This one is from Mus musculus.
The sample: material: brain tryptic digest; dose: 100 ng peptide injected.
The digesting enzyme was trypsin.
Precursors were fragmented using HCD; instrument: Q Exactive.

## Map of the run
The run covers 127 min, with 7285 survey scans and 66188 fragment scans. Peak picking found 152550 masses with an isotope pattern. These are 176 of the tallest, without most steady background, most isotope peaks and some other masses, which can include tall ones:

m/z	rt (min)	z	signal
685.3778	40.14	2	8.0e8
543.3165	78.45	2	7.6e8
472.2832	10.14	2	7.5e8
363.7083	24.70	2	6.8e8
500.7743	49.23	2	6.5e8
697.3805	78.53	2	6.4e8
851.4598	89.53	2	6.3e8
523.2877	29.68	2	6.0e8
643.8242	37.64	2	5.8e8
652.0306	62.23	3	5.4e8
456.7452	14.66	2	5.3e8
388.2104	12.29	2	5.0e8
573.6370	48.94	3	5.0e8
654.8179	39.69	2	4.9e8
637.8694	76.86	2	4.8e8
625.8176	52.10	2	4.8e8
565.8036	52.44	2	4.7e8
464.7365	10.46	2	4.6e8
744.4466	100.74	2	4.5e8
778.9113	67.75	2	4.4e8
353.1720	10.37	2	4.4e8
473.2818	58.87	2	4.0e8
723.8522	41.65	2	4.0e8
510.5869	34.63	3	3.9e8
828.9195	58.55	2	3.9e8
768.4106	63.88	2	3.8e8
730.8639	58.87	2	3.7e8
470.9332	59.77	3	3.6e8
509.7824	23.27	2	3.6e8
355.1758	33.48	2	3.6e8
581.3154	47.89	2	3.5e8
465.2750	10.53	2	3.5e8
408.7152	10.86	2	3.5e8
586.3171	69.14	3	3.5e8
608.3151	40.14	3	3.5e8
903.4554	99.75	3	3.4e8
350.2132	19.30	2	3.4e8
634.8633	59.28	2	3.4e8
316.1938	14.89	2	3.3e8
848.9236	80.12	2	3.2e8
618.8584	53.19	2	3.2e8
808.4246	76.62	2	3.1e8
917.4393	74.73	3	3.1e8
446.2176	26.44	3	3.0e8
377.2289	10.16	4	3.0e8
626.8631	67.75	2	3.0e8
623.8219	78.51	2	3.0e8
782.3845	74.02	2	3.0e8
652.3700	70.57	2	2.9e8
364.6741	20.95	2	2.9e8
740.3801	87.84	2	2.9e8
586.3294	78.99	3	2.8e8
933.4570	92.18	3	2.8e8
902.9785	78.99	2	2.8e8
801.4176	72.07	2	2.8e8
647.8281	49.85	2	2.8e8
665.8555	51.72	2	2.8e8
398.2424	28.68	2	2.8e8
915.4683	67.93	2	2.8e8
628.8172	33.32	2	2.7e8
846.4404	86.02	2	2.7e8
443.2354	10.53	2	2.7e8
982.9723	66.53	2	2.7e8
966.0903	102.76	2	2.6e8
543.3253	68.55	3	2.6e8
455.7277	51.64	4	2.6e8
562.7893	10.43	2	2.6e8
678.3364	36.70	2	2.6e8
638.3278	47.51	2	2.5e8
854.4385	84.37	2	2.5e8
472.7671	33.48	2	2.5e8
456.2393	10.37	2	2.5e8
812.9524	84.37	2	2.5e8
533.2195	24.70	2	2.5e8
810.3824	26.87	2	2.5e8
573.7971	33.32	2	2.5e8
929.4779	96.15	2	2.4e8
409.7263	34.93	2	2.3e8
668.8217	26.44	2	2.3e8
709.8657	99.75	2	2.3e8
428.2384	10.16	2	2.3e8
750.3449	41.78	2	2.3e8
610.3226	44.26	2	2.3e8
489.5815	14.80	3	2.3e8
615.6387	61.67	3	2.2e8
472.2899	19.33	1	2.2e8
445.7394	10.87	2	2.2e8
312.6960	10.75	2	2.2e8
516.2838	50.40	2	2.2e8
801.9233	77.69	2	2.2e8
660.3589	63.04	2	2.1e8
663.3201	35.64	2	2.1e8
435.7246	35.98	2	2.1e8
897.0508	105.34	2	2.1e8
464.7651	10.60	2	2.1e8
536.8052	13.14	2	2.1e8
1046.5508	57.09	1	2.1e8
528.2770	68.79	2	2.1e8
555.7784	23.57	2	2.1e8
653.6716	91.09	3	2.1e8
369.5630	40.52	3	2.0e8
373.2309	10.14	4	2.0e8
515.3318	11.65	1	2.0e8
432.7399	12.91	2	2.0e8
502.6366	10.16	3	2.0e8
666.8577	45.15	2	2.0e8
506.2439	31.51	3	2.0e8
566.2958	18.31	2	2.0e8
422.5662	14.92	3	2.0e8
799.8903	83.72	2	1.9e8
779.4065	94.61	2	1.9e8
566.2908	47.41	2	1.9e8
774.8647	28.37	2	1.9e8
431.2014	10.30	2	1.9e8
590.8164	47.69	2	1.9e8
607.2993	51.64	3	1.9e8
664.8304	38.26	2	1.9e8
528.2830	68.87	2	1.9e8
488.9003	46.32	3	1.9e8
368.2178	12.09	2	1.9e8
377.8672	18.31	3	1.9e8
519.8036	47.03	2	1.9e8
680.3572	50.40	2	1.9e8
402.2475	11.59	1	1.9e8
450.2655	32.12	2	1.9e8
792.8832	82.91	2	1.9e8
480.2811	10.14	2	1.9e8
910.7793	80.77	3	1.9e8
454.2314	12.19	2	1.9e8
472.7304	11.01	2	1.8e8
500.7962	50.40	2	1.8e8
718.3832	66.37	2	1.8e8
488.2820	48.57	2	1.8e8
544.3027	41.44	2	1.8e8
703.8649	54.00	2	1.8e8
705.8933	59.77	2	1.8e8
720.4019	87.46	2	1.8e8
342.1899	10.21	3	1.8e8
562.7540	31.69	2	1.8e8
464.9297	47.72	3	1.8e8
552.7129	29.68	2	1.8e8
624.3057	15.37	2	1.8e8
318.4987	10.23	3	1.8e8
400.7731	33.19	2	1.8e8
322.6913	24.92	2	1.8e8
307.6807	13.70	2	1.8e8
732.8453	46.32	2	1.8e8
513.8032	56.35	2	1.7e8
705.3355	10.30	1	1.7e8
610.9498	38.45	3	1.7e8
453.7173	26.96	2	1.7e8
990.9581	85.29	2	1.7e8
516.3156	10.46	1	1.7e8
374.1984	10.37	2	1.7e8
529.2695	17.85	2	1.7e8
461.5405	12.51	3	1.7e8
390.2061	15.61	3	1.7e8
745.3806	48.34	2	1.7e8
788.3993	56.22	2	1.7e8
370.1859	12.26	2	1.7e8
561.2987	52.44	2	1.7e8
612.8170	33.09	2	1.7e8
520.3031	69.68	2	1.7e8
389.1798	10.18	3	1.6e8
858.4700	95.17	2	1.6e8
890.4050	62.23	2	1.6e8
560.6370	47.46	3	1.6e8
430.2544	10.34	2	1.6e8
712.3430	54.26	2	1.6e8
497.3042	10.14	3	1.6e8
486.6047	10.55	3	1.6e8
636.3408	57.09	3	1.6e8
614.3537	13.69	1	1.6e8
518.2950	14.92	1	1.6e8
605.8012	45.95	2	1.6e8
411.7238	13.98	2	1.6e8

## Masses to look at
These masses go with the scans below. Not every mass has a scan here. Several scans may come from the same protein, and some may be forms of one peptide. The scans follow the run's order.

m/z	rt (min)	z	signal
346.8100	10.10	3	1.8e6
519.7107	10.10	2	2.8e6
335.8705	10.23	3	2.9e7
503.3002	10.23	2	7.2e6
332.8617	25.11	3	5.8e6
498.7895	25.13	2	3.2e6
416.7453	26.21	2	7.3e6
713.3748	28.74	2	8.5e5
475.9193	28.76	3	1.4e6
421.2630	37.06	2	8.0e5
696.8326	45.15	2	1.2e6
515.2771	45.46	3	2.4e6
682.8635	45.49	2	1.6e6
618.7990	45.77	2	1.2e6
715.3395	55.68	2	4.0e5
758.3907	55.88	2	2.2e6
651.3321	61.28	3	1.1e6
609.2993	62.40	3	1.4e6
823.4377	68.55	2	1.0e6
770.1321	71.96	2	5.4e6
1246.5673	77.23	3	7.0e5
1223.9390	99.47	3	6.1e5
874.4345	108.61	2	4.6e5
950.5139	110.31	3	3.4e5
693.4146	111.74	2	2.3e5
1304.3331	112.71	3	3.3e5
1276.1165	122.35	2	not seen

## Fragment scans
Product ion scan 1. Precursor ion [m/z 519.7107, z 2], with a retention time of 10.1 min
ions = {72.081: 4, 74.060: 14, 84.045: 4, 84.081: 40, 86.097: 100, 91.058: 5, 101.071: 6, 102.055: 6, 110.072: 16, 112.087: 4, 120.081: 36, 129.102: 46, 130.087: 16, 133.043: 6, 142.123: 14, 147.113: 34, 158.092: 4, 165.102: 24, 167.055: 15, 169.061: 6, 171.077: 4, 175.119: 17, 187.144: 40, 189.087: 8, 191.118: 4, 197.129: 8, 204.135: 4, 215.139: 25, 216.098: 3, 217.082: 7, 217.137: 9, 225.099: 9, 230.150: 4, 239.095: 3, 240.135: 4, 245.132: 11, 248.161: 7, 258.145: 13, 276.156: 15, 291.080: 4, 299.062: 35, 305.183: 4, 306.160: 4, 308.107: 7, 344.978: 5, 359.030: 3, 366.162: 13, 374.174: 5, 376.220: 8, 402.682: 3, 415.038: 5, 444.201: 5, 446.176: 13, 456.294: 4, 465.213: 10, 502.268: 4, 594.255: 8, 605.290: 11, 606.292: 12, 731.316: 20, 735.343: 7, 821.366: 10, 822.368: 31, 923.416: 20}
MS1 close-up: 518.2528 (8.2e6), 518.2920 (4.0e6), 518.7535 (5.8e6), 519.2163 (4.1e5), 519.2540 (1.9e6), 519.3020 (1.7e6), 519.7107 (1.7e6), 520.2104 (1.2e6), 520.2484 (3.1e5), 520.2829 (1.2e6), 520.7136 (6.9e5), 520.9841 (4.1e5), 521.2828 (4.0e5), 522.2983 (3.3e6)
Assignments: 147.113 is y1 +K; 248.161 is y2 +T; 305.183 is y3 +G; 465.213 is y4 +C[+57.0215]; 594.255 is y5 +E; 731.316 is y6 +H; 366.162 is y6 2+; 446.176 is y7 2+ +C[+57.0215]; 308.107 is b2 +FC[+57.0215]; 129.102 is y1-H2O; 130.087 is y1-NH3; 230.150 is y2-H2O; 74.060 is imm. T; 84.045 is imm. E-H2O; 84.081 is imm. K-NH3; 102.055 is imm. E; 110.072 is imm. H; 120.081 is imm. F; 133.043 is imm. C(cam)
Plausible peptides:
  FC[+57.0215]HEC[+57.0215]GTK: very strong

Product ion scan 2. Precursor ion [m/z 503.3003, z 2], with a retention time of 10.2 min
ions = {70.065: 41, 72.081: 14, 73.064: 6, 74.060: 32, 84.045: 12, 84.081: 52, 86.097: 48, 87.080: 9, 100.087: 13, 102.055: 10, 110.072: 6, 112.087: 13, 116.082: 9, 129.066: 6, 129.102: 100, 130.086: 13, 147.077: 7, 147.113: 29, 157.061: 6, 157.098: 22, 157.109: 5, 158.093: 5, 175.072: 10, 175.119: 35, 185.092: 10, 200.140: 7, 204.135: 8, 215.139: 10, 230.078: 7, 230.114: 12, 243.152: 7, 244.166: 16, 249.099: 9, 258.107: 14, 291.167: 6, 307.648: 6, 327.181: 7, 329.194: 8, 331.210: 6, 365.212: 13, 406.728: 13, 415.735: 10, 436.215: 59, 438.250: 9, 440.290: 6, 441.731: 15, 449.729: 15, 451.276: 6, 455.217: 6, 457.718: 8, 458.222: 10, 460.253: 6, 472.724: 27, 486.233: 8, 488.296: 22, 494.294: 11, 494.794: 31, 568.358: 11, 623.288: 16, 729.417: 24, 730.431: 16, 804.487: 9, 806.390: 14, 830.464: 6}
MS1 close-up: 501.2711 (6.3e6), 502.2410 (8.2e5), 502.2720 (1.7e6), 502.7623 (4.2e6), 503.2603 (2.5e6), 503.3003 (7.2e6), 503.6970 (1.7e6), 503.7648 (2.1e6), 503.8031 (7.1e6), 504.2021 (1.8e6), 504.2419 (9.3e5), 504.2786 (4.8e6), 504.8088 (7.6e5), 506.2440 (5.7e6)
Assignments: 175.119 is y1 +R; 568.358 is y5; 185.092 is b2 +SP; 438.250 is b4 +PR; 157.109 is y1-H2O; 158.093 is y1-NH3; 804.487 is y7-NH3; 451.276 is y8-NH3 2+; 157.098 is a2; 494.294 is prec-H2O 2+; 494.794 is prec-NH3 2+; 70.065 is imm. P; 84.081 is imm. K-NH3; 112.087 is imm. R-NH3
Plausible peptides:
  SPPRPAKPR: strong

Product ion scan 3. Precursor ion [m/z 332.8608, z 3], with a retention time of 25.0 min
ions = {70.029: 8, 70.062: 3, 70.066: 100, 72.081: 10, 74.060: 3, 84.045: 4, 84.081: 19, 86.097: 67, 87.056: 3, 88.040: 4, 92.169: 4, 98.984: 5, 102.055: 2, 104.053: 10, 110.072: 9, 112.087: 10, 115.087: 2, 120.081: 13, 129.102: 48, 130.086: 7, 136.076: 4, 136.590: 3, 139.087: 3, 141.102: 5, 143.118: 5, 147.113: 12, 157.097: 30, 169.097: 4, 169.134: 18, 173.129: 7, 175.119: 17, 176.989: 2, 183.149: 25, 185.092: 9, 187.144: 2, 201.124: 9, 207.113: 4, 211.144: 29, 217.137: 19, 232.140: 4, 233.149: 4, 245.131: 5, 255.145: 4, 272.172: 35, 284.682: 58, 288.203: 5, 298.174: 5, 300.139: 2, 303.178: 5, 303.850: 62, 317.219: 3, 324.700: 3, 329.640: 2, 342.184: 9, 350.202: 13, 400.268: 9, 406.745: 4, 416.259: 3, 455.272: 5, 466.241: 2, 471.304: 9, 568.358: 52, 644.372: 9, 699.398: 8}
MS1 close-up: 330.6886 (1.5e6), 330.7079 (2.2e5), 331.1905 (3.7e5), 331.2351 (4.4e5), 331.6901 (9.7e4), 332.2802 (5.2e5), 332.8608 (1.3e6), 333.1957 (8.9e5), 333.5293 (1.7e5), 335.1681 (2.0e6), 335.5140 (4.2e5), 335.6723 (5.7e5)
Assignments: 175.119 is y1 +R; 272.172 is y2 +P; 136.590 is y2 2+; 400.268 is y3 +K; 471.304 is y4 +A; 568.358 is y5 +P; 284.682 is y5 2+; 699.398 is y6 +M; 350.202 is y6 2+; 406.745 is y7 2+ +L; 455.272 is y8 2+ +P; 303.850 is y8 3+; 185.092 is b2 +SP; 298.174 is b3 +L; 255.145 is y2-NH3; 157.097 is a2; 141.102 is internal PA-CO; 169.097 is internal PA; 183.149 is internal PL-CO; 211.144 is internal PL; 217.137 is internal LM-CO; 245.131 is internal LM; 300.139 is internal MPA; 342.184 is internal PLM; 70.066 is imm. P; 84.081 is imm. K-NH3; 86.097 is imm. L/I; 104.053 is imm. M; 112.087 is imm. R-NH3
Plausible peptides:
  SPLMPAKPR: very strong

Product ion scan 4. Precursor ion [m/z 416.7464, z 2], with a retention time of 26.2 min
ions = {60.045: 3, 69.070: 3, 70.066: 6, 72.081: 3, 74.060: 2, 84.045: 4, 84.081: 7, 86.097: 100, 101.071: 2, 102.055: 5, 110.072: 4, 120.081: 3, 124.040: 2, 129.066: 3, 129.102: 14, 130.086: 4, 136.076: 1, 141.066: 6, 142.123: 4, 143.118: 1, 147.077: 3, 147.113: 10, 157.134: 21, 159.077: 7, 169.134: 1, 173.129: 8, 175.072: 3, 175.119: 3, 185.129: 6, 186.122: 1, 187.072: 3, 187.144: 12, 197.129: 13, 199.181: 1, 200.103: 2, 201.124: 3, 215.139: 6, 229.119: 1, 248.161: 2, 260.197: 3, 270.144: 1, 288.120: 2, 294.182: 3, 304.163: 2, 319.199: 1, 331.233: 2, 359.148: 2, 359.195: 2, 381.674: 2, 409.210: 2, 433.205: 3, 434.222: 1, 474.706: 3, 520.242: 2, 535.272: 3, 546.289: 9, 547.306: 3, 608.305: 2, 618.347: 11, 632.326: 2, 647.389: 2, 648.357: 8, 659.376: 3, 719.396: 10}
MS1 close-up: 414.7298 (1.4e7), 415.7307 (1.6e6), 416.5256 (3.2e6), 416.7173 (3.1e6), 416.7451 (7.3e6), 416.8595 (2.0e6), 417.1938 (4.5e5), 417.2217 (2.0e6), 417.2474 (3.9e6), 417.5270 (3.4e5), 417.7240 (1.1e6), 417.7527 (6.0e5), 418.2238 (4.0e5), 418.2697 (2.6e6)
Assignments: 147.113 is y1 +K; 260.197 is y2 +L; 331.233 is y3 +A; 547.306 is y5 +SE; 618.347 is y6 +A; 719.396 is y7 +T; 215.139 is b2 +IT; 129.102 is y1-H2O; 130.086 is y1-NH3; 197.129 is b2-H2O; 187.144 is a2; 141.066 is internal AS-H2O; 157.134 is internal AL-CO; 159.077 is internal AS; 185.129 is internal AL; 288.120 is internal ASE; 60.045 is imm. S; 74.060 is imm. T; 84.045 is imm. E-H2O; 84.081 is imm. K-NH3; 86.097 is imm. L/I; 102.055 is imm. E
Plausible peptides:
  ITASEALK: very strong

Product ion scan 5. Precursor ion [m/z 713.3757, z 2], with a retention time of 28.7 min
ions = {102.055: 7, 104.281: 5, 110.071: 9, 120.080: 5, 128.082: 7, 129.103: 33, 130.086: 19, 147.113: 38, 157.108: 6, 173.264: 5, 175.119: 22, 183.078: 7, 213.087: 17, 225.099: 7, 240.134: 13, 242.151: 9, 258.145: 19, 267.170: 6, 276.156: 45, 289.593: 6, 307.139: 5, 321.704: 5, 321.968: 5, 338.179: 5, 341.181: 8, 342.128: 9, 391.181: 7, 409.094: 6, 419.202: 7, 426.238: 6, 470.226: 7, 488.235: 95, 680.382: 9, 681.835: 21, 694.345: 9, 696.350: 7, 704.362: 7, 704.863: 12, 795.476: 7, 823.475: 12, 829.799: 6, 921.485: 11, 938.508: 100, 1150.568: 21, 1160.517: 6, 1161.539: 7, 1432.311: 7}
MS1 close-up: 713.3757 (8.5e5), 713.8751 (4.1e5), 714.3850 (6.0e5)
Assignments: 147.113 is y1 +K; 276.156 is y2 +E; 391.181 is y3 +D; 488.235 is y4 +P; 823.475 is b7; 938.508 is b8 +D; 1150.568 is b10 +PD; 129.103 is y1-H2O; 130.086 is y1-NH3; 258.145 is y2-H2O; 470.226 is y4-H2O; 921.485 is b8-NH3; 704.362 is prec-H2O 2+; 704.863 is prec-NH3 2+; 213.087 is internal DP; 242.151 is internal LQ; 342.128 is internal PDE; 102.055 is imm. E
Plausible peptides:
  RPQVTLQDPDEK: strong

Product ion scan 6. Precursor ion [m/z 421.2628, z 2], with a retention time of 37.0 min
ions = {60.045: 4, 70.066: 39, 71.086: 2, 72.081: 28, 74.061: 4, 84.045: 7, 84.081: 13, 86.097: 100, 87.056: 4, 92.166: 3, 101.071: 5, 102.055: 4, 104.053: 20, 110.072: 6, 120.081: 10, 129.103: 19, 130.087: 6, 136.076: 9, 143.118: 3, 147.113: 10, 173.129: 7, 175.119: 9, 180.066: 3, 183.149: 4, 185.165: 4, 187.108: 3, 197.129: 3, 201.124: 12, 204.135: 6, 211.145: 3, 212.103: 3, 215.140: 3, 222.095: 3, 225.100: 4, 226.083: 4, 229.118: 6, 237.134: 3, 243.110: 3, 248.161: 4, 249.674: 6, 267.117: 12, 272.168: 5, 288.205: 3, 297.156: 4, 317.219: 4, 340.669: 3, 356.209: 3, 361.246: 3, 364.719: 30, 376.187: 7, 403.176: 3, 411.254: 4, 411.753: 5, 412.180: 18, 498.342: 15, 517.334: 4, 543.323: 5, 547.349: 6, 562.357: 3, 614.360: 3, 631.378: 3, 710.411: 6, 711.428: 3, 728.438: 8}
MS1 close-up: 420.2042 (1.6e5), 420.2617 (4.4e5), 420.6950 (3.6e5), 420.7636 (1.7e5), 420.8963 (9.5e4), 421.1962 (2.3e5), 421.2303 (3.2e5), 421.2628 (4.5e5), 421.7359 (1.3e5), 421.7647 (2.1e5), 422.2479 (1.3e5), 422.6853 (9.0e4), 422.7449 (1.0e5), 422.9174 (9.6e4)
Assignments: 147.113 is y1 +K; 204.135 is y2 +G; 317.219 is y3 +L; 517.334 is y5 +TV; 631.378 is y6 +N; 728.438 is y7 +P; 364.719 is y7 2+; 211.145 is b2 +LP; 129.103 is y1-H2O; 130.087 is y1-NH3; 187.108 is y2-NH3; 356.209 is y7-NH3 2+; 183.149 is a2; 173.129 is internal TV-CO; 201.124 is internal TV; 212.103 is internal PN; 70.066 is imm. P; 72.081 is imm. V; 74.061 is imm. T; 84.081 is imm. K-NH3; 86.097 is imm. L/I; 87.056 is imm. N
Plausible peptides:
  LPNTVLGK: very strong

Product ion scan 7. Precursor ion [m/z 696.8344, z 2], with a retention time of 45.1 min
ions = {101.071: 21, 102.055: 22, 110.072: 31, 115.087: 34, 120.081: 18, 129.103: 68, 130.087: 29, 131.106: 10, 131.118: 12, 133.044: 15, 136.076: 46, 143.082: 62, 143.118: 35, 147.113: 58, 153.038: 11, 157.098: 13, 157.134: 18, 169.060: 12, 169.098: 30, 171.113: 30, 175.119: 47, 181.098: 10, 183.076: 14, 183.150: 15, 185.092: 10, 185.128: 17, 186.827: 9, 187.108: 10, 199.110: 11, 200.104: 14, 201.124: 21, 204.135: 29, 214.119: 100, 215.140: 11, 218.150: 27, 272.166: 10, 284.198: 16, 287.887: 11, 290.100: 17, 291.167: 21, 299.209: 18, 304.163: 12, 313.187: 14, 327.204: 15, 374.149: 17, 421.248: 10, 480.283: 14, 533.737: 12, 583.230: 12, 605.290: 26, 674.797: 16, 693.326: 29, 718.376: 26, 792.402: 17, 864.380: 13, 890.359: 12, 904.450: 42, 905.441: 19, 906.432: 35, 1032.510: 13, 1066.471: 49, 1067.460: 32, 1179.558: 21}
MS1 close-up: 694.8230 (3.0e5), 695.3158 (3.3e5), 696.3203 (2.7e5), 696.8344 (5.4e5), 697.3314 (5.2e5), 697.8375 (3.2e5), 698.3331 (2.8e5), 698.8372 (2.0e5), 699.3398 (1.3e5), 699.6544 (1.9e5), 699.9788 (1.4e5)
Assignments: 147.113 is y1 +K; 204.135 is y2 +G; 291.167 is y3 +S; 693.326 is y6 +C[+57.0215]EL; 792.402 is y7 +V; 906.432 is y8 +N; 1066.471 is y9 +C[+57.0215]; 533.737 is y9 2+; 1179.558 is y10 +L; 143.082 is b2 +AA; 214.119 is b3 +A; 327.204 is b4 +L; 129.103 is y1-H2O; 130.087 is y1-NH3; 187.108 is y2-NH3; 115.087 is a2; 299.209 is a4; 374.149 is internal C[+57.0215]NV; 102.055 is imm. E; 133.044 is imm. C(cam)
Plausible peptides:
  AAALC[+57.0215]NVC[+57.0215]ELSGK: very strong

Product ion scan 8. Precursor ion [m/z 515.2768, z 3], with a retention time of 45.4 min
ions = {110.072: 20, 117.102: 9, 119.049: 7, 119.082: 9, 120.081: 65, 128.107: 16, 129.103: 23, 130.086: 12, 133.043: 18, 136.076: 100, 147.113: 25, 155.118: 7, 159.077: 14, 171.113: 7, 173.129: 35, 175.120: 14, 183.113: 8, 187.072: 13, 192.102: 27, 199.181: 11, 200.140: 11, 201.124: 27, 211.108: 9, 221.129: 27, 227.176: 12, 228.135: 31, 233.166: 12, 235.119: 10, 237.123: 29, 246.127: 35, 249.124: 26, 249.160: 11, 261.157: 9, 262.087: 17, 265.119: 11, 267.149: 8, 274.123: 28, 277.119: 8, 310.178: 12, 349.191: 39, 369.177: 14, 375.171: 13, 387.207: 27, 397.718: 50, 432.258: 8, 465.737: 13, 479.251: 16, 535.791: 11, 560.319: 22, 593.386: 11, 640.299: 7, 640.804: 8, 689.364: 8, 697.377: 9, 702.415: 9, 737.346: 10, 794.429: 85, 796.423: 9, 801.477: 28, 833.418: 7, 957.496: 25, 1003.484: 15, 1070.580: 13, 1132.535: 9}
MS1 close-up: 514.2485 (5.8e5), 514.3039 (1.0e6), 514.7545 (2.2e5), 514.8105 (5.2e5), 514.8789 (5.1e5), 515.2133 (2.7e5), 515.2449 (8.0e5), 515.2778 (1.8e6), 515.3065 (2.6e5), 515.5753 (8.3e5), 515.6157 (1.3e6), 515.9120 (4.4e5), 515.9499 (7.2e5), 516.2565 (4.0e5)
Assignments: 175.120 is y1 +R; 432.258 is y4 +VSA; 560.319 is y5 +Q; 697.377 is y6 +H; 349.191 is y6 2+; 794.429 is y7 +P; 397.718 is y7 2+; 957.496 is y8 +Y; 479.251 is y8 2+; 1070.580 is y9 +L; 535.791 is y9 2+; 201.124 is b2 +VT; 183.113 is b2-H2O; 173.129 is a2; 375.171 is internal TC[+57.0215]L; 387.207 is internal C[+57.0215]LL; 110.072 is imm. H; 133.043 is imm. C(cam); 136.076 is imm. Y
Plausible peptides:
  VTC[+57.0215]LLYPHQVSAR: very strong

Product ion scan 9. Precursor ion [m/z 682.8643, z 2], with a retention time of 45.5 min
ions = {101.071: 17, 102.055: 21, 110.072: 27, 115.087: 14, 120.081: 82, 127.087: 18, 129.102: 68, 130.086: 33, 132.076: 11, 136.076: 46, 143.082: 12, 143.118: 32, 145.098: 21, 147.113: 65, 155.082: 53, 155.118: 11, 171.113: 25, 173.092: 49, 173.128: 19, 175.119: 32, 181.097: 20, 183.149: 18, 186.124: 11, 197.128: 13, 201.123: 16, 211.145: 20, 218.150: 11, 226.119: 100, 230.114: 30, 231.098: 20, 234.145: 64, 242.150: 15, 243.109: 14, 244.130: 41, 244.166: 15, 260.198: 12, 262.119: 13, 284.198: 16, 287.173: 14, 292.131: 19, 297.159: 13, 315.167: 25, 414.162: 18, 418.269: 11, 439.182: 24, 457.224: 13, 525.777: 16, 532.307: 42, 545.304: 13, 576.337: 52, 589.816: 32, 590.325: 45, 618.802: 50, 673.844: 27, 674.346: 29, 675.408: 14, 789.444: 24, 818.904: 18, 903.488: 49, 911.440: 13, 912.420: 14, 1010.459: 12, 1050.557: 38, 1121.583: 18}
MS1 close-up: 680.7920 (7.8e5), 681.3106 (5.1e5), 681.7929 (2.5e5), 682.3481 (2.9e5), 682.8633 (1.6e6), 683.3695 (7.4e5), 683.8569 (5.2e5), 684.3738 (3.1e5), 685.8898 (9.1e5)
Assignments: 147.113 is y1 +K; 234.145 is y2 +S; 418.269 is y4 +AI; 576.337 is y6 +GT; 675.408 is y7 +V; 789.444 is y8 +N; 903.488 is y9 +N; 1050.557 is y10 +F; 525.777 is y10 2+; 1121.583 is y11 +A; 173.092 is b2 +AT; 244.130 is b3 +A; 315.167 is b4 +A; 129.102 is y1-H2O; 130.086 is y1-NH3; 155.082 is b2-H2O; 226.119 is b3-H2O; 297.159 is b4-H2O; 145.098 is a2; 287.173 is a4; 674.346 is prec-NH3 2+; 115.087 is internal AA-CO; 143.082 is internal AA; 173.128 is internal IS-CO; 201.123 is internal IS; 230.114 is internal GTA; 262.119 is internal FN; 120.081 is imm. F
Plausible peptides:
  ATAAFNNVGTAISK: very strong

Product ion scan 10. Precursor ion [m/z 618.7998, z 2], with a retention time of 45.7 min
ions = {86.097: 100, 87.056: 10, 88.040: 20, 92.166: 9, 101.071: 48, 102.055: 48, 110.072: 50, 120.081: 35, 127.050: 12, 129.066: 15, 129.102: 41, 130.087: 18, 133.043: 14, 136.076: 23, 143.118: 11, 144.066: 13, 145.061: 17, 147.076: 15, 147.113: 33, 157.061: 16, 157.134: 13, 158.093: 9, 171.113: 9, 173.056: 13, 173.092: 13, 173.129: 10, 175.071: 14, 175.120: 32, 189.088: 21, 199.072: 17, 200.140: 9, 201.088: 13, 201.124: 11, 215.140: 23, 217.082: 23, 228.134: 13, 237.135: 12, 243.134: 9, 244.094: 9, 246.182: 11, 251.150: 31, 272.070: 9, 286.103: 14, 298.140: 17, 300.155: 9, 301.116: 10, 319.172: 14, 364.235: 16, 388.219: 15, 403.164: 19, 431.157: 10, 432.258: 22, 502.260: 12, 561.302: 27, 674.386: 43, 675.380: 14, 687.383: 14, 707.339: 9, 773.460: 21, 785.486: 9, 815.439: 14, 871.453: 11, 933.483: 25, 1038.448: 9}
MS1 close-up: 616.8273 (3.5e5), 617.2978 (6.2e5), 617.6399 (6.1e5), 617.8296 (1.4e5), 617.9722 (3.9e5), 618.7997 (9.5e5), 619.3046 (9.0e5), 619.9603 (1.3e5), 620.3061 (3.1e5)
Assignments: 175.120 is y1 +R; 319.172 is y3 +GS; 432.258 is y4 +L; 561.302 is y5 +E; 674.386 is y6 +L; 773.460 is y7 +V; 933.483 is y8 +C[+57.0215]; 175.071 is b2 +SS; 158.093 is y1-NH3; 157.061 is b2-H2O; 286.103 is b3-H2O; 147.076 is a2; 300.155 is internal ELG; 86.097 is imm. L/I; 102.055 is imm. E; 133.043 is imm. C(cam)
Plausible peptides:
  SSEC[+57.0215]VLELGSR: very strong

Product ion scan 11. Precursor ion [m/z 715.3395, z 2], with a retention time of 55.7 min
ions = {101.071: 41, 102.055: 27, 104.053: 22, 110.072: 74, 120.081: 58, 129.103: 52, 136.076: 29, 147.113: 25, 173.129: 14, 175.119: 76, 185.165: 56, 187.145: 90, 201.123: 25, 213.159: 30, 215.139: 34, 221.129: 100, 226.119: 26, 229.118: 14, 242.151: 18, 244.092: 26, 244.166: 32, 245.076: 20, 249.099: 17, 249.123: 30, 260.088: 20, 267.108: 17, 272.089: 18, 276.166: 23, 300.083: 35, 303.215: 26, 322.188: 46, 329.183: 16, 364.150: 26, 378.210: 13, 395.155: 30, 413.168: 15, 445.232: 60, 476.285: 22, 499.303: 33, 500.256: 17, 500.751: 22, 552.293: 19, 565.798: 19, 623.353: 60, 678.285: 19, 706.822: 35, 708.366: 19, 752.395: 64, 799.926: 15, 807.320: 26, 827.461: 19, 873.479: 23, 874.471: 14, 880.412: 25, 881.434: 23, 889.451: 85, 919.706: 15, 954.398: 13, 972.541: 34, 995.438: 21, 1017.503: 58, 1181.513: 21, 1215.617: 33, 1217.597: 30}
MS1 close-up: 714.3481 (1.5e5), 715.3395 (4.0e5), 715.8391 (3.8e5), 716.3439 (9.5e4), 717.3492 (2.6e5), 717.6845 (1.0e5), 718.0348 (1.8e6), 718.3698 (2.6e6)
Assignments: 175.119 is y1 +R; 276.166 is y2 +T; 476.285 is y4 +SL; 623.353 is y5 +F; 752.395 is y6 +E; 889.451 is y7 +H; 445.232 is y7 2+; 1017.503 is y8 +Q; 565.798 is y9 2+ +I; 300.083 is b3 +DN[-17.0265]S; 413.168 is b4 +I; 678.285 is b6 +QH; 807.320 is b7 +E; 954.398 is b8 +F; 500.256 is y8-H2O 2+; 500.751 is y8-NH3 2+; 395.155 is b4-H2O; 272.089 is a3; 706.822 is prec-NH3 2+; 173.129 is internal SI-CO; 187.145 is internal LT-CO; 201.123 is internal SI; 215.139 is internal LT; 242.151 is internal IQ; 249.099 is internal HE-H2O; 267.108 is internal HE; 329.183 is internal SIQ; 364.150 is internal EFS; 101.071 is imm. Q; 102.055 is imm. E; 110.072 is imm. H; 120.081 is imm. F
Plausible peptides:
  DN[-17.0265]SIQHEFSLTR: moderate

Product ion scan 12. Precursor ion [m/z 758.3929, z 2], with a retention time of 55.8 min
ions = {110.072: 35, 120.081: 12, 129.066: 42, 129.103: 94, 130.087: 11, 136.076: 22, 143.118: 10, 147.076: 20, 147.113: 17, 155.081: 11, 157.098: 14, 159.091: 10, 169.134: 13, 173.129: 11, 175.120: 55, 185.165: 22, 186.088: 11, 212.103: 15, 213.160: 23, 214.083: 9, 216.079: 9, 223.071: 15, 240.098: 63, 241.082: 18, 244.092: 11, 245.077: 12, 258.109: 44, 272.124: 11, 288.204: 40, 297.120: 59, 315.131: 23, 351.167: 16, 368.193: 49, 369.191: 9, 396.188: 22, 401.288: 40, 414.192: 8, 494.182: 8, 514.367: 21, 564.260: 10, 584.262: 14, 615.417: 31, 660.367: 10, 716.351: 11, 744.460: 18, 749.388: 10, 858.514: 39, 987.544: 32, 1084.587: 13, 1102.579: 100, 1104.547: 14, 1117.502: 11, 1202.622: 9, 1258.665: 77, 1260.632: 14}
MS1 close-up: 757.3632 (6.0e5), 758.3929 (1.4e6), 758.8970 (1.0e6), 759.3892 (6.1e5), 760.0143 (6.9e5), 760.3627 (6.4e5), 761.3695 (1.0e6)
Assignments: 175.120 is y1 +R; 288.204 is y2 +L; 401.288 is y3 +L; 514.367 is y4 +L; 615.417 is y5 +T; 744.460 is y6 +E; 858.514 is y7 +N; 987.544 is y8 +E; 1102.579 is y9 +D; 1258.665 is y11 +GV; 258.109 is b2 +EQ; 315.131 is b3 +G; 414.192 is b4 +V; 240.098 is b2-H2O; 241.082 is b2-NH3; 297.120 is b3-H2O; 396.188 is b4-H2O; 749.388 is prec-H2O 2+; 129.103 is internal GV-CO; 157.098 is internal GV; 186.088 is internal QG; 244.092 is internal EN; 245.077 is internal DE; 272.124 is internal GVD
Plausible peptides:
  EQGVDENETLLLR: very strong

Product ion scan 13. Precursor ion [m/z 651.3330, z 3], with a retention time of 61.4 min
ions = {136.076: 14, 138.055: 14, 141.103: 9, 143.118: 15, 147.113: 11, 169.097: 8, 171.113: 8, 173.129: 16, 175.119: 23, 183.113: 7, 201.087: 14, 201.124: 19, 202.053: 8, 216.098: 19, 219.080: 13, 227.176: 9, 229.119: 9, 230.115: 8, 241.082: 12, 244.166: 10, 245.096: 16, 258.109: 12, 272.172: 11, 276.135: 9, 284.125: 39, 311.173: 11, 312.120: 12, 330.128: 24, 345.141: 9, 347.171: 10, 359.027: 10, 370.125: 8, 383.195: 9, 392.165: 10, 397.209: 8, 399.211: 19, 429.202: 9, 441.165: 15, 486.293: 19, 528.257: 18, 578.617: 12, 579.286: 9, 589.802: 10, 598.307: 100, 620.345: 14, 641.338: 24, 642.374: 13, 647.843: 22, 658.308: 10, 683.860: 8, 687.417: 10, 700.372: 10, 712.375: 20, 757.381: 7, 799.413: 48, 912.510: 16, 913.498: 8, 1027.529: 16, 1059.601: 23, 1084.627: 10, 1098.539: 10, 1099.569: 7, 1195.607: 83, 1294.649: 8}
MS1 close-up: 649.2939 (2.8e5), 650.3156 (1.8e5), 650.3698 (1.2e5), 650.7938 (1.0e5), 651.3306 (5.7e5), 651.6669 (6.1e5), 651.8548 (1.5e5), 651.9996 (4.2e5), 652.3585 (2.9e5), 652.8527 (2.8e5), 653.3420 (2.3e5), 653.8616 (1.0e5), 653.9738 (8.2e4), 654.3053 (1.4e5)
Assignments: 175.119 is y1 +R; 399.211 is y3 +SH; 528.257 is y4 +E; 641.338 is y5 +L; 712.375 is y6 +A; 799.413 is y7 +S; 1027.529 is y9 +DL; 1195.607 is y11 +PA; 598.307 is y11 2+; 647.843 is y12 2+ +V; 201.124 is b2 +LS; 658.308 is b6; 757.381 is b7 +V; 589.802 is y11-NH3 2+; 183.113 is b2-H2O; 311.173 is b3-H2O; 173.129 is a2; 141.103 is internal PA-CO; 143.118 is internal AV-CO; 169.097 is internal PA; 171.113 is internal AV; 201.087 is internal EA; 216.098 is internal SQ; 229.119 is internal DL; 230.115 is internal QE-CO; 258.109 is internal QE; 284.125 is internal PAD; 312.120 is internal EEA-H2O; 330.128 is internal EEA; 345.141 is internal SQE; 383.195 is internal VPAD; 397.209 is internal EAVP; 429.202 is internal EEAV
Plausible peptides:
  LSQEEAVPADLSALESHR: very strong

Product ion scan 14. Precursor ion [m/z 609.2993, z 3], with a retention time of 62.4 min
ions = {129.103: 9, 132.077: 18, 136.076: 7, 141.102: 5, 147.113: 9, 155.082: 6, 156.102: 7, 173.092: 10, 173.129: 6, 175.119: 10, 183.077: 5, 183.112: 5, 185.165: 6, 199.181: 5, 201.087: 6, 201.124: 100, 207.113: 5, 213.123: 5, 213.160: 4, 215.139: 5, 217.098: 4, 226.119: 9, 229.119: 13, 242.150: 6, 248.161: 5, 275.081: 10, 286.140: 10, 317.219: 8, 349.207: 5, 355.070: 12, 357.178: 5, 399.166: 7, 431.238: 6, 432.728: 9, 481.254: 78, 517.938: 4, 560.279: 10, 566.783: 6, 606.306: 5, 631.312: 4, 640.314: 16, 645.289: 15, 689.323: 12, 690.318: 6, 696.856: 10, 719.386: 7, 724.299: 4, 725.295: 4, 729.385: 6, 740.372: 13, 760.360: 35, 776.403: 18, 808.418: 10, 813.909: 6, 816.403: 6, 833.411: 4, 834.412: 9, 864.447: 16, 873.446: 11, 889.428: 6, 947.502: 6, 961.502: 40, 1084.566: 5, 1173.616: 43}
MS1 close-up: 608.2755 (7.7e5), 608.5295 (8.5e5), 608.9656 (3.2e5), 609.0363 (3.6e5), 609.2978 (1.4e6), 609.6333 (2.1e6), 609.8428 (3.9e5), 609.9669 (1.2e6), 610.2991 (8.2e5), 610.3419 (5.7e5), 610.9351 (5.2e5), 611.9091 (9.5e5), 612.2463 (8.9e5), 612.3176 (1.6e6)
Assignments: 175.119 is y1 +R; 606.306 is y5; 719.386 is y6 +L; 834.412 is y7 +D; 947.502 is y8 +L; 1084.566 is y9 +H; 776.403 is y13 2+; 517.938 is y13 3+; 275.081 is b2 +NC[+57.0215]; 816.403 is y7-H2O; 724.299 is b6-H2O; 725.295 is b6-NH3
Plausible peptides:
  NC[+57.0215]PQLEHLDLTGC[+57.0215]LR: strong

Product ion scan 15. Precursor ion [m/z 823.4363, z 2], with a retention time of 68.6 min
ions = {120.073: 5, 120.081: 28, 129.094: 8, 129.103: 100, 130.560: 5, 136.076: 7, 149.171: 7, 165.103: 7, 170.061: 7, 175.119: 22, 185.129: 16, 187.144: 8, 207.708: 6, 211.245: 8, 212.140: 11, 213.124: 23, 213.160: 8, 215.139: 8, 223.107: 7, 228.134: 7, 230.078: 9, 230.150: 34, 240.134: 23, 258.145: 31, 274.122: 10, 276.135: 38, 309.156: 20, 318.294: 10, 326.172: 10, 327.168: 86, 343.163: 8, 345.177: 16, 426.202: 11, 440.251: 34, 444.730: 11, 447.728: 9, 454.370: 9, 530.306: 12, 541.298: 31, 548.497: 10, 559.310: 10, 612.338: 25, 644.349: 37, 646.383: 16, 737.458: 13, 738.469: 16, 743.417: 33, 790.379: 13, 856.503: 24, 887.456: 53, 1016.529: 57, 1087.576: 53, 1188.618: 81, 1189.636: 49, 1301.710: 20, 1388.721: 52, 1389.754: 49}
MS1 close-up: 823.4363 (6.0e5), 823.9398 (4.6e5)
Assignments: 175.119 is y1 +R; 530.306 is y4 +QNL; 644.349 is y5 +N; 743.417 is y6 +V; 856.503 is y7 +L; 1016.529 is y8 +C[+57.0215]; 1087.576 is y9 +A; 1188.618 is y10 +T; 1301.710 is y11 +L; 258.145 is b2 +[+57.0215]-VT; 345.177 is b3 +S; 559.310 is b5 +LT; 790.379 is b7 +AC[+57.0215]; 240.134 is b2-H2O; 327.168 is b3-H2O; 440.251 is b4-H2O; 541.298 is b5-H2O; 612.338 is b6-H2O; 129.103 is a1; 230.150 is a2; 187.144 is internal LT-CO; 213.160 is internal LV; 215.139 is internal LT; 228.134 is internal NL; 274.122 is internal C[+57.0215]L
Plausible peptides:
  [+57.0215]-VTSLTAC[+57.0215]LVNQNLR: moderate

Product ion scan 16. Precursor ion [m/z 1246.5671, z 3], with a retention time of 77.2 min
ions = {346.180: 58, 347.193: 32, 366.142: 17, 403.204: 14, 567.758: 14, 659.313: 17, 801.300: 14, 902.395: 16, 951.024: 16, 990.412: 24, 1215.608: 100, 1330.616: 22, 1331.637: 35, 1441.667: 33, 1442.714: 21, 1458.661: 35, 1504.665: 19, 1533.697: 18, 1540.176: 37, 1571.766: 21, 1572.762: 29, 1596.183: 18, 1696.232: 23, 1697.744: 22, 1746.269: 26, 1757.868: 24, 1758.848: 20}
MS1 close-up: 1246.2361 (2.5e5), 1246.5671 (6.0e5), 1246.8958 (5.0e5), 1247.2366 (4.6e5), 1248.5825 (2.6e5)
Assignments: 347.193 is y3 +AEK; 1215.608 is y11; 1330.616 is y12 +D; 1572.762 is y14 +IQ[+0.9840]; 1758.848 is y15 +W; 1504.665 is y27 2+; 1540.176 is y28 2+ +A; 1746.269 is y33 2+; 346.180 is b3 +M[+15.9949]VV; 403.204 is b4 +G; 659.313 is b7 +GAQ; 902.395 is b10 +AGD; 990.412 is b20 2+; 1696.232 is b32 2+; 1441.667 is y13-H2O
Plausible peptides:
  M[+15.9949]VVGGAQAGDSGTYHC[+57.0215]TAAEWIQ[+0.9840]DPDGSWVQVAEK: moderate
  M[+15.9949]VVGGAQAGDSGTYHC[+57.0215]TAAEWIQDPDGSWVQVAEK selected as M+1: very weak
A deamidated peptide is hard to tell from a heavier isotope of the unmodified one.

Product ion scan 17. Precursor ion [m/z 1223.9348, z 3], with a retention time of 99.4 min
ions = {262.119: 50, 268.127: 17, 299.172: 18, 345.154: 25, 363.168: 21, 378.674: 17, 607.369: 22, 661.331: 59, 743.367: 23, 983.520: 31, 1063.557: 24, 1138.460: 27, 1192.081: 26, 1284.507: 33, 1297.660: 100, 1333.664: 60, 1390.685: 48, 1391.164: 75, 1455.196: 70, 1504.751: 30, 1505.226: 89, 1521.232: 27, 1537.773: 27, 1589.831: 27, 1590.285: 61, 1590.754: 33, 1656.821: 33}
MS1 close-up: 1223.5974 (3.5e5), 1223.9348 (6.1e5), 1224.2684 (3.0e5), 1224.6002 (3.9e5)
Assignments: 1656.821 is y14; 983.520 is y17 2+ +PLV; 1192.081 is y22 2+; 1333.664 is y25 2+ +APD; 1391.164 is y26 2+ +D; 1505.226 is y28 2+ +VE; 1590.285 is y30 2+ +GL; 262.119 is b2 +NF; 363.168 is b3 +T; 661.331 is b6 +QGL; 345.154 is b3-H2O; 743.367 is b7-NH3; 299.172 is internal QGL
Plausible peptides:
  NFTQGLVEDAPDGSDASPLVHQAEVAQQ[+0.9840]EFLEVK: very weak
  NFTQGLVEDAPDGSDASPLVHQ[+0.9840]AEVAQQEFLEVK: very weak
  NFTQGLVEDAPDGSDASPLVHQAEVAQ[+0.9840]QEFLEVK: very weak
Too few site-determining ions to place the modification firmly.

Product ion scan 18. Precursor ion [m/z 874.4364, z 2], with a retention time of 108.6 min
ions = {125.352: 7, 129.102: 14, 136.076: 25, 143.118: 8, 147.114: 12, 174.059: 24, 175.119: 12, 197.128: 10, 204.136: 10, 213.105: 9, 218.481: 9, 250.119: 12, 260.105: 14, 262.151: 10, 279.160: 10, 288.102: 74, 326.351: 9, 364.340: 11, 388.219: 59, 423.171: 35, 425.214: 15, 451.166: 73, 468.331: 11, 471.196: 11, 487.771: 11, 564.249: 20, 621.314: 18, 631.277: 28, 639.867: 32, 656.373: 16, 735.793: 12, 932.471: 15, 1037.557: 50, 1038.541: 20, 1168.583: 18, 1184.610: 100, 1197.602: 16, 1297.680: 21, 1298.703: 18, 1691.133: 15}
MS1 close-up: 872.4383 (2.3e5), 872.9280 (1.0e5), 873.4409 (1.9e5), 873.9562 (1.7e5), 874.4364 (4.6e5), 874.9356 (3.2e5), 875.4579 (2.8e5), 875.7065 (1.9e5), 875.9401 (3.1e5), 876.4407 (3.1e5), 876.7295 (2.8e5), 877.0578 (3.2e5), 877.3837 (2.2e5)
Assignments: 175.119 is y1 +R; 262.151 is y2 +S; 425.214 is y3 +Y; 1184.610 is y10; 1297.680 is y11 +I; 174.059 is b1 +[+42.0106]-M; 288.102 is b2 +N; 451.166 is b3 +Y; 564.249 is b4 +I; 260.105 is a2; 423.171 is a3; 136.076 is imm. Y
Plausible peptides:
  [+42.0106]-MNYIFGNNTLLYSR: very strong

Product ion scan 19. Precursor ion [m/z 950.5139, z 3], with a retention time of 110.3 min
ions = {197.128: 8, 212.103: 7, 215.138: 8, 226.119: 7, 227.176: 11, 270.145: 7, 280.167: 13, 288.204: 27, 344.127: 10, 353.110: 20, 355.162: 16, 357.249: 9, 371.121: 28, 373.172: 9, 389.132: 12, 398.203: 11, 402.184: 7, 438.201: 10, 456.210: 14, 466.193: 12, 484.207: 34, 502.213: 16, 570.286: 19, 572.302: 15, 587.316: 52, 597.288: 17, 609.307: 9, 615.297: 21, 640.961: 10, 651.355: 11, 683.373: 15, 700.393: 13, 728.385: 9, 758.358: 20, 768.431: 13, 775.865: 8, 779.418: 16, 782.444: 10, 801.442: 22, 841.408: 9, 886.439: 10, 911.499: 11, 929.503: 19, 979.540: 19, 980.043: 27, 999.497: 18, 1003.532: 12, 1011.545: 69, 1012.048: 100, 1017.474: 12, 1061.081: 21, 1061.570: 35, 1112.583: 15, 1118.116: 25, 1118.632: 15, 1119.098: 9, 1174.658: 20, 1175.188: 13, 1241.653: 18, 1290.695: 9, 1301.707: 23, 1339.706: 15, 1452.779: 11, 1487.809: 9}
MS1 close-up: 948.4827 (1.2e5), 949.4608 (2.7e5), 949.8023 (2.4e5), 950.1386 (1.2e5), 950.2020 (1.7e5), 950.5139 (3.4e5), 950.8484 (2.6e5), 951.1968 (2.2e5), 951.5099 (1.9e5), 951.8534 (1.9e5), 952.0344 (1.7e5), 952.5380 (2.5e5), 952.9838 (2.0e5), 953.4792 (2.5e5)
Assignments: 288.204 is y2 +LR; 572.302 is y4 +HM[+15.9949]; 758.358 is y6 +GE; 999.497 is y8 +LQ; 1112.583 is y9 +L; 1339.706 is y11 +VQ; 1452.779 is y12 +I; 1012.048 is y18 2+; 1061.570 is y19 2+ +V; 1118.116 is y20 2+ +I; 1174.658 is y21 2+ +I; 389.132 is b4; 502.213 is b5 +I; 615.297 is b6 +I; 728.385 is b7 +I; 980.043 is y18-CH4SO 2+; 1003.532 is y18-NH3 2+; 371.121 is b4-H2O; 484.207 is b5-H2O; 597.288 is b6-H2O; 700.393 is a7; 197.128 is internal VP; 227.176 is internal II; 270.145 is internal PAT; 373.172 is internal DGSI
Plausible peptides:
  EDGSIIIVPATQ[+0.9840]TAIVQLLQGEHM[+15.9949]LR: moderate
  EDGSIIIVPATQ[+0.9840]TAIVQLLQGEH[+15.9949]MLR: very weak
Too few site-determining ions to place the modification firmly.

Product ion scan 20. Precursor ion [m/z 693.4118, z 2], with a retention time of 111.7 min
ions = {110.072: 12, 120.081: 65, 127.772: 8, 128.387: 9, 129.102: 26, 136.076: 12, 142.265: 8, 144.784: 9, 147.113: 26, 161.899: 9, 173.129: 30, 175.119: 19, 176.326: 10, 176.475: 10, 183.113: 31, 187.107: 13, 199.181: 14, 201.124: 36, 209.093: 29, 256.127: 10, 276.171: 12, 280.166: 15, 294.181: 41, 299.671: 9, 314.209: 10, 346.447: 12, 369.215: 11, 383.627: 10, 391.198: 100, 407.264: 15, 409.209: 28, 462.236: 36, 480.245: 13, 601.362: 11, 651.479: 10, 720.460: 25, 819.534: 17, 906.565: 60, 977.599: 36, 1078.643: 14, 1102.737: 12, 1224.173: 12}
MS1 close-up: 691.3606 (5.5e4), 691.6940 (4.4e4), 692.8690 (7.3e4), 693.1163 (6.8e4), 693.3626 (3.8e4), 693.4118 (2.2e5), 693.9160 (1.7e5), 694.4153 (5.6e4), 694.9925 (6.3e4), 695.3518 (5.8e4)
Assignments: 147.113 is y1 +K; 294.181 is y2 +F; 407.264 is y3 +I; 720.460 is y6 +SLL; 819.534 is y7 +V; 906.565 is y8 +S; 977.599 is y9 +A; 1078.643 is y10 +T; 209.093 is b2 +[-17.0265]-QP; 409.209 is b4 +VT; 480.245 is b5 +A; 129.102 is y1-H2O; 276.171 is y2-H2O; 391.198 is b4-H2O; 462.236 is b5-H2O; 280.166 is a3; 173.129 is internal VT-CO; 183.113 is internal VT-H2O; 187.107 is internal SV; 201.124 is internal VT; 314.209 is internal SLL; 369.215 is internal PVTA; 120.081 is imm. F
Plausible peptides:
  [-17.0265]-QPVTASVSLLIFK: very strong

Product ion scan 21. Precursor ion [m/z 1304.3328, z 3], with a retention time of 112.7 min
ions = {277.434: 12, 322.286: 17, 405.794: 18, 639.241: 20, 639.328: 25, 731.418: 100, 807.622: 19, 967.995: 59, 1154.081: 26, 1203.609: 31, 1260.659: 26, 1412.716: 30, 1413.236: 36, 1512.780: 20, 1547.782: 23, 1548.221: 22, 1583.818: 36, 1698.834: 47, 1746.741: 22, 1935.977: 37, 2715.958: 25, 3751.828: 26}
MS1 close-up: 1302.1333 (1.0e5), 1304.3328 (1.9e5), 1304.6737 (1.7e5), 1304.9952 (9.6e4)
Assignments: 731.418 is y6; 967.995 is y18 2+; 1154.081 is y22 2+; 1203.609 is y23 2+ +V; 1412.716 is y27 2+; 1547.782 is y30 2+ +AAQ
Plausible peptides:
  ALC[+57.0215]GLTEAAAQAAYLVGISDPNSQAGHQGLVDPIQFAR selected as M+1: very weak
  ALC[+57.0215]GLTEAAAQ[+0.9840]AAYLVGISDPNSQAGHQGLVDPIQFAR: very weak
A deamidated peptide is hard to tell from a heavier isotope of the unmodified one.

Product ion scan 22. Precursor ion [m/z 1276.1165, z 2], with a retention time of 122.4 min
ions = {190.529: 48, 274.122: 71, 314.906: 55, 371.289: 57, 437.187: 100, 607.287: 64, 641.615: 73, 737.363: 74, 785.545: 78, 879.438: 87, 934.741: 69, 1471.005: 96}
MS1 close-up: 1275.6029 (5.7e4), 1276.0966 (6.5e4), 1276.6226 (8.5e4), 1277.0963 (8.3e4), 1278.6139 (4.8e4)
Assignments: none
Plausible peptides: unknown

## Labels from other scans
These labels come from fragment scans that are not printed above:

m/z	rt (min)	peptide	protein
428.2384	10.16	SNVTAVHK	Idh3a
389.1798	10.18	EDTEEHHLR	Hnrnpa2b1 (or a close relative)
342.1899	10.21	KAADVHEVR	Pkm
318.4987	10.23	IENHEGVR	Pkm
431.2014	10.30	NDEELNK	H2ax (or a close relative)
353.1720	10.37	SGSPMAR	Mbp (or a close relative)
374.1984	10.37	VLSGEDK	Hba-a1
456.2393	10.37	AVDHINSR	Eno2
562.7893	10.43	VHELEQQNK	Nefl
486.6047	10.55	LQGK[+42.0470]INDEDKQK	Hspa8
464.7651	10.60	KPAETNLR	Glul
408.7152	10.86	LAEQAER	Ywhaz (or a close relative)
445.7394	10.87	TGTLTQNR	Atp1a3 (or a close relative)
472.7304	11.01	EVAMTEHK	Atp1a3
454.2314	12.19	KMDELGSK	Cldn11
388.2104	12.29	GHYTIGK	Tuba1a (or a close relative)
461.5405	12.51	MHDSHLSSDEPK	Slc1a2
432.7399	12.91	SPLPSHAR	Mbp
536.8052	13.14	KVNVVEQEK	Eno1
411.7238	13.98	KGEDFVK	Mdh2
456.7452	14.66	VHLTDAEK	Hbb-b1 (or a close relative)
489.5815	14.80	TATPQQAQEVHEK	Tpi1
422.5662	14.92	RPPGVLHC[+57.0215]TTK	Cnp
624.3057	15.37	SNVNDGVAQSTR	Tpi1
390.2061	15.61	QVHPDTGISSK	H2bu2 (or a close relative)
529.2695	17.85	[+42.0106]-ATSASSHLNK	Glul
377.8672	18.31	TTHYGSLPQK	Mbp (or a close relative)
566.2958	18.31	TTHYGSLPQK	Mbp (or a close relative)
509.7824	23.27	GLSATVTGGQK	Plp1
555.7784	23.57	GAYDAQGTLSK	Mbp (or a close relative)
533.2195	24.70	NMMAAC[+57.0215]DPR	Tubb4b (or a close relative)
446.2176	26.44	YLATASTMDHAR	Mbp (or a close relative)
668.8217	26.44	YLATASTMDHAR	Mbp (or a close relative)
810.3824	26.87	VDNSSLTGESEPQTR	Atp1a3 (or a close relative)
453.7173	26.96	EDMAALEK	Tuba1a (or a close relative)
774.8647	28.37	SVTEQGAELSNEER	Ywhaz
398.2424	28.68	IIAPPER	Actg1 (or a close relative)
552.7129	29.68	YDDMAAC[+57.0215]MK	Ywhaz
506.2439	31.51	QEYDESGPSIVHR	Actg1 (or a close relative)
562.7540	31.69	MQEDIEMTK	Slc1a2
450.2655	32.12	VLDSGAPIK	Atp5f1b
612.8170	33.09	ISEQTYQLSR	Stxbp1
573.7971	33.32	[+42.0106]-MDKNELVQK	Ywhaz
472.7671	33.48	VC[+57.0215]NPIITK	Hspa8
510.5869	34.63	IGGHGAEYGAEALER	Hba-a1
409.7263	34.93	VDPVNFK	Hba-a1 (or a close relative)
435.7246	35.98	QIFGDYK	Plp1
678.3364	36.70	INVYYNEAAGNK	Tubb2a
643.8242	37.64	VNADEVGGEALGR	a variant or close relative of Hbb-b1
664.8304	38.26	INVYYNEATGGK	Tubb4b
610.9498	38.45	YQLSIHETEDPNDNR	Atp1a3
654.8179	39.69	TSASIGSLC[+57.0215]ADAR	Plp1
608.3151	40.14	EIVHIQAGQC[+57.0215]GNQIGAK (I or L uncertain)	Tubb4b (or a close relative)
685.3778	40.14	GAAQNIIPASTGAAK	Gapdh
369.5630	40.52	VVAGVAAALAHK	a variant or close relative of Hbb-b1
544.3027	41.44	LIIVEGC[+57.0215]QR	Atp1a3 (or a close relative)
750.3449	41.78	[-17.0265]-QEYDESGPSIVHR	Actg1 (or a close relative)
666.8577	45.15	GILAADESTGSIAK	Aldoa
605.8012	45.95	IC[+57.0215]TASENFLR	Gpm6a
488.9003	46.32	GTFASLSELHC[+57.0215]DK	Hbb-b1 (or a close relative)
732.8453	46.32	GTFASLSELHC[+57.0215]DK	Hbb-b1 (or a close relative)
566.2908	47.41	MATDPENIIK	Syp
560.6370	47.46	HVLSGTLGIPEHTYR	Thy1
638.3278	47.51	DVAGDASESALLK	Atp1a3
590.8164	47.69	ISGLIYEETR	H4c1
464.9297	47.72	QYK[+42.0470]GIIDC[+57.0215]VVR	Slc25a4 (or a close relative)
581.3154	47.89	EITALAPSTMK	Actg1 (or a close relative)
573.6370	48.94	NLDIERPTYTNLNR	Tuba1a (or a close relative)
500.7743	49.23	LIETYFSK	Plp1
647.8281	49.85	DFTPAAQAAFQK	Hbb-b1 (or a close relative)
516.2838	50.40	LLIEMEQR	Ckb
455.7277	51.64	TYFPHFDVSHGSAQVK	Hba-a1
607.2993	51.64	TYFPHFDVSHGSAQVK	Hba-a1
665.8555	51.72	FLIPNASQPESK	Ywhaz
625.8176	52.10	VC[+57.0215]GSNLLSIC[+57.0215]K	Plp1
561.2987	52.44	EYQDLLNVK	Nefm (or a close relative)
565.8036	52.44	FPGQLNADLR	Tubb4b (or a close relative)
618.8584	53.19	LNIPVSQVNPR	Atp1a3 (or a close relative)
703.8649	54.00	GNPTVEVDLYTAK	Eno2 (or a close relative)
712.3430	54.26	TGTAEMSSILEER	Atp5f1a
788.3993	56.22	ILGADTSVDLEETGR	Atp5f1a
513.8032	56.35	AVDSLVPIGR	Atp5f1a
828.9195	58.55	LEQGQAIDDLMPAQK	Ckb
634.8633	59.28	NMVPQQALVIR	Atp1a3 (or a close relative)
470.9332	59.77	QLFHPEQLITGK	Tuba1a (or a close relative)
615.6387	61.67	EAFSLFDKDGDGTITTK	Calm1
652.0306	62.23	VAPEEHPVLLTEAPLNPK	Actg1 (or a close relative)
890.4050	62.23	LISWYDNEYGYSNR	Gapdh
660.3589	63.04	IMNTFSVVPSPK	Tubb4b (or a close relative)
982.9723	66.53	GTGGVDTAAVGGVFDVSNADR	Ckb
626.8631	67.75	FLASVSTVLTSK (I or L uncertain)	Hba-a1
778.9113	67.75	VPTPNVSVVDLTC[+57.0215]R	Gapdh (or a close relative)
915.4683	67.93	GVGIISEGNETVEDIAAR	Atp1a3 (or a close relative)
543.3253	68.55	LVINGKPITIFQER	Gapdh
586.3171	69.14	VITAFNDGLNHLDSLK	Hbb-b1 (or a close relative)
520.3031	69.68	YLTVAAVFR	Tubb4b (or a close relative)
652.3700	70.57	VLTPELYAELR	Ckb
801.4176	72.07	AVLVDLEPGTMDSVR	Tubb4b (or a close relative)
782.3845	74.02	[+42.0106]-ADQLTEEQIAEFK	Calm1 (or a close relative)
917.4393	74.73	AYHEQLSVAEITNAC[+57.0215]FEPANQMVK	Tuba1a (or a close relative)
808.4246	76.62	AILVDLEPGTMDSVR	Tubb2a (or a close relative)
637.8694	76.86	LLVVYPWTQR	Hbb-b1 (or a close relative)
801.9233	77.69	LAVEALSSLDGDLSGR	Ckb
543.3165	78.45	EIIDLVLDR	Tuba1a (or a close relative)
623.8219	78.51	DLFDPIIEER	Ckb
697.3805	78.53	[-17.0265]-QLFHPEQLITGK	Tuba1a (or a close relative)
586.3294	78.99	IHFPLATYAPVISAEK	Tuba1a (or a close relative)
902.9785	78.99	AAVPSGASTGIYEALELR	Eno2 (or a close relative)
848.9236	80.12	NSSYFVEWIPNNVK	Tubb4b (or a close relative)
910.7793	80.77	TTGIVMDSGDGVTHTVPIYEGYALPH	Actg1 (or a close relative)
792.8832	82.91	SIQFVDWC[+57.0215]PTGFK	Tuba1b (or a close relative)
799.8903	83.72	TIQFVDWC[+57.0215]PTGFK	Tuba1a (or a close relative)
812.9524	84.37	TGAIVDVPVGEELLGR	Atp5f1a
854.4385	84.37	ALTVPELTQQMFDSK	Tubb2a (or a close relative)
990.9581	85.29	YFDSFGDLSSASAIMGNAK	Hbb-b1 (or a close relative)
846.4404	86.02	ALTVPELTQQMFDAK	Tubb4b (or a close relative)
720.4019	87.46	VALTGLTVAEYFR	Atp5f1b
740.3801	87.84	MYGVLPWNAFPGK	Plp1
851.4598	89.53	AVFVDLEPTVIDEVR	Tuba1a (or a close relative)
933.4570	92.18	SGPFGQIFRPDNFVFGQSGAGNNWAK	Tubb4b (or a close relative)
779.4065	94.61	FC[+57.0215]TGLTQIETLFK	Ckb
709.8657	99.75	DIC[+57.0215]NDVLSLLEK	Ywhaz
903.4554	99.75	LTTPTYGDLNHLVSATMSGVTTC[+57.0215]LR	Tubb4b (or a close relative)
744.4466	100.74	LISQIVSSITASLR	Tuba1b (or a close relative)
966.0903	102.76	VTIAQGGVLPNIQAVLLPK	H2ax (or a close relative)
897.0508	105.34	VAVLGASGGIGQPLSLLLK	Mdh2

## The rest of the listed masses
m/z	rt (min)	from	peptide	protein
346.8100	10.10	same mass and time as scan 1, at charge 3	FC[+57.0215]HEC[+57.0215]GTK	Zc2hc1a
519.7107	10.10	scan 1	FC[+57.0215]HEC[+57.0215]GTK	Zc2hc1a
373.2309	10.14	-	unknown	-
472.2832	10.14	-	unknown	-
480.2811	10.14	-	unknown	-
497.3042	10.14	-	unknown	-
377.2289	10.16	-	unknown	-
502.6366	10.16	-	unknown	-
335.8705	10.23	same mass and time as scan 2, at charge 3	SPPRPAKPR	Mobp
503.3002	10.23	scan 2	SPPRPAKPR	Mobp
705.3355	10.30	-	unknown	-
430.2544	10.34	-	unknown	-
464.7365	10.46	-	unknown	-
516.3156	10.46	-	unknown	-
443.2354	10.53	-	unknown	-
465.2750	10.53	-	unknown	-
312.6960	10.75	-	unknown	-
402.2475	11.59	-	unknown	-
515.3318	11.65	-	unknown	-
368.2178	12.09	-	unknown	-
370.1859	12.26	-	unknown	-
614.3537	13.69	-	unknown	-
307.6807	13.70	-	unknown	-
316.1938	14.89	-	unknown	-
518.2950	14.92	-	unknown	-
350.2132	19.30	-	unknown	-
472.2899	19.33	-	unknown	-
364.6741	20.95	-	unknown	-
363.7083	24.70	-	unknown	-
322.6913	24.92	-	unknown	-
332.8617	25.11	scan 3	SPLMPAKPR	Mobp
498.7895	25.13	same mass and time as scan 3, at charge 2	SPLMPAKPR	Mobp
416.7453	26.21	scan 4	ITASEALK	Camk2d
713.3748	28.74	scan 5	RPQVTLQDPDEK	Cyb5r1
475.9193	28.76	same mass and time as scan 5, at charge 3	RPQVTLQDPDEK	Cyb5r1
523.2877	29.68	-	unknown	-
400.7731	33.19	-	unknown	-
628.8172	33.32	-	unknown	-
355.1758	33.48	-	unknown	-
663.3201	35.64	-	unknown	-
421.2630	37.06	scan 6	LPNTVLGK	Ehd1
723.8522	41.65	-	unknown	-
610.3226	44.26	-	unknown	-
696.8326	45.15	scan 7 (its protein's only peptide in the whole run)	AAALC[+57.0215]NVC[+57.0215]ELSGK	Trappc11 (rests on one peptide)
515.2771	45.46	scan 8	VTC[+57.0215]LLYPHQVSAR	Wdr7
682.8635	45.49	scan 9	ATAAFNNVGTAISK	Tpd52l1
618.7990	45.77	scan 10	SSEC[+57.0215]VLELGSR	Plxnb1
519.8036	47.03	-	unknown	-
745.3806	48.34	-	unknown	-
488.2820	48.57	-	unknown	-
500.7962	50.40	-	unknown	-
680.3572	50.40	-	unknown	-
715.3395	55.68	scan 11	DN[-17.0265]SIQHEFSLTR (uncertain)	Thy1, if the peptide is right
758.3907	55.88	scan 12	EQGVDENETLLLR	Tln2
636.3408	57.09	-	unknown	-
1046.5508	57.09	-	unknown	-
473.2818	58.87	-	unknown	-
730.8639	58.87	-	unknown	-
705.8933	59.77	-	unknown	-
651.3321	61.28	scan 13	LSQEEAVPADLSALESHR	Macf1
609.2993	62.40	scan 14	NC[+57.0215]PQLEHLDLTGC[+57.0215]LR	Fbxl15
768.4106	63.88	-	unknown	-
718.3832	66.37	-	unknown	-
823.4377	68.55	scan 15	[+57.0215]-VTSLTAC[+57.0215]LVNQNLR (uncertain)	Thy1, if the peptide is right
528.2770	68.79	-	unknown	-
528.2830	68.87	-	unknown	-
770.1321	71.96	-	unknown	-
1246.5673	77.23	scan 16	M[+15.9949]VVGGAQAGDSGTYHC[+57.0215]TAAEWIQ[+0.9840]DPDGSWVQVAEK (uncertain)	Igsf8
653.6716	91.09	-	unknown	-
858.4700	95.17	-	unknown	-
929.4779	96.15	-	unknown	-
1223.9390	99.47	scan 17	NFTQGLVEDAPDGSDASPLVHQAEVAQQ[+0.9840]EFLEVK (site uncertain)	Macf1
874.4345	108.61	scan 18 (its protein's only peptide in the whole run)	[+42.0106]-MNYIFGNNTLLYSR	Dlg1 (rests on one peptide)
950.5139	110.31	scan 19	EDGSIIIVPATQ[+0.9840]TAIVQLLQGEHM[+15.9949]LR (uncertain)	Wdr7, if the peptide is right
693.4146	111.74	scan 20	[-17.0265]-QPVTASVSLLIFK	Mecr
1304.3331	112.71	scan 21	ALC[+57.0215]GLTEAAAQAAYLVGISDPNSQAGHQGLVDPIQFAR selected as M+1 (only a guess)	Tln2, if the peptide is right
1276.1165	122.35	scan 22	unknown	-

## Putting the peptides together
- Scans 2 and 3: 2 peptides of Myelin-associated oligodendrocyte basic protein (Mobp, Q9D2P8). These scans cover residues 98-115 of its 170 residues.
- Scans 13 and 17: 2 peptides of Microtubule-actin cross-linking factor 1, isoforms 1/2/3/4 (Macf1, Q9QXZ0). These scans cover residues 1180-1197 and 5035-5068 of its 7354 residues.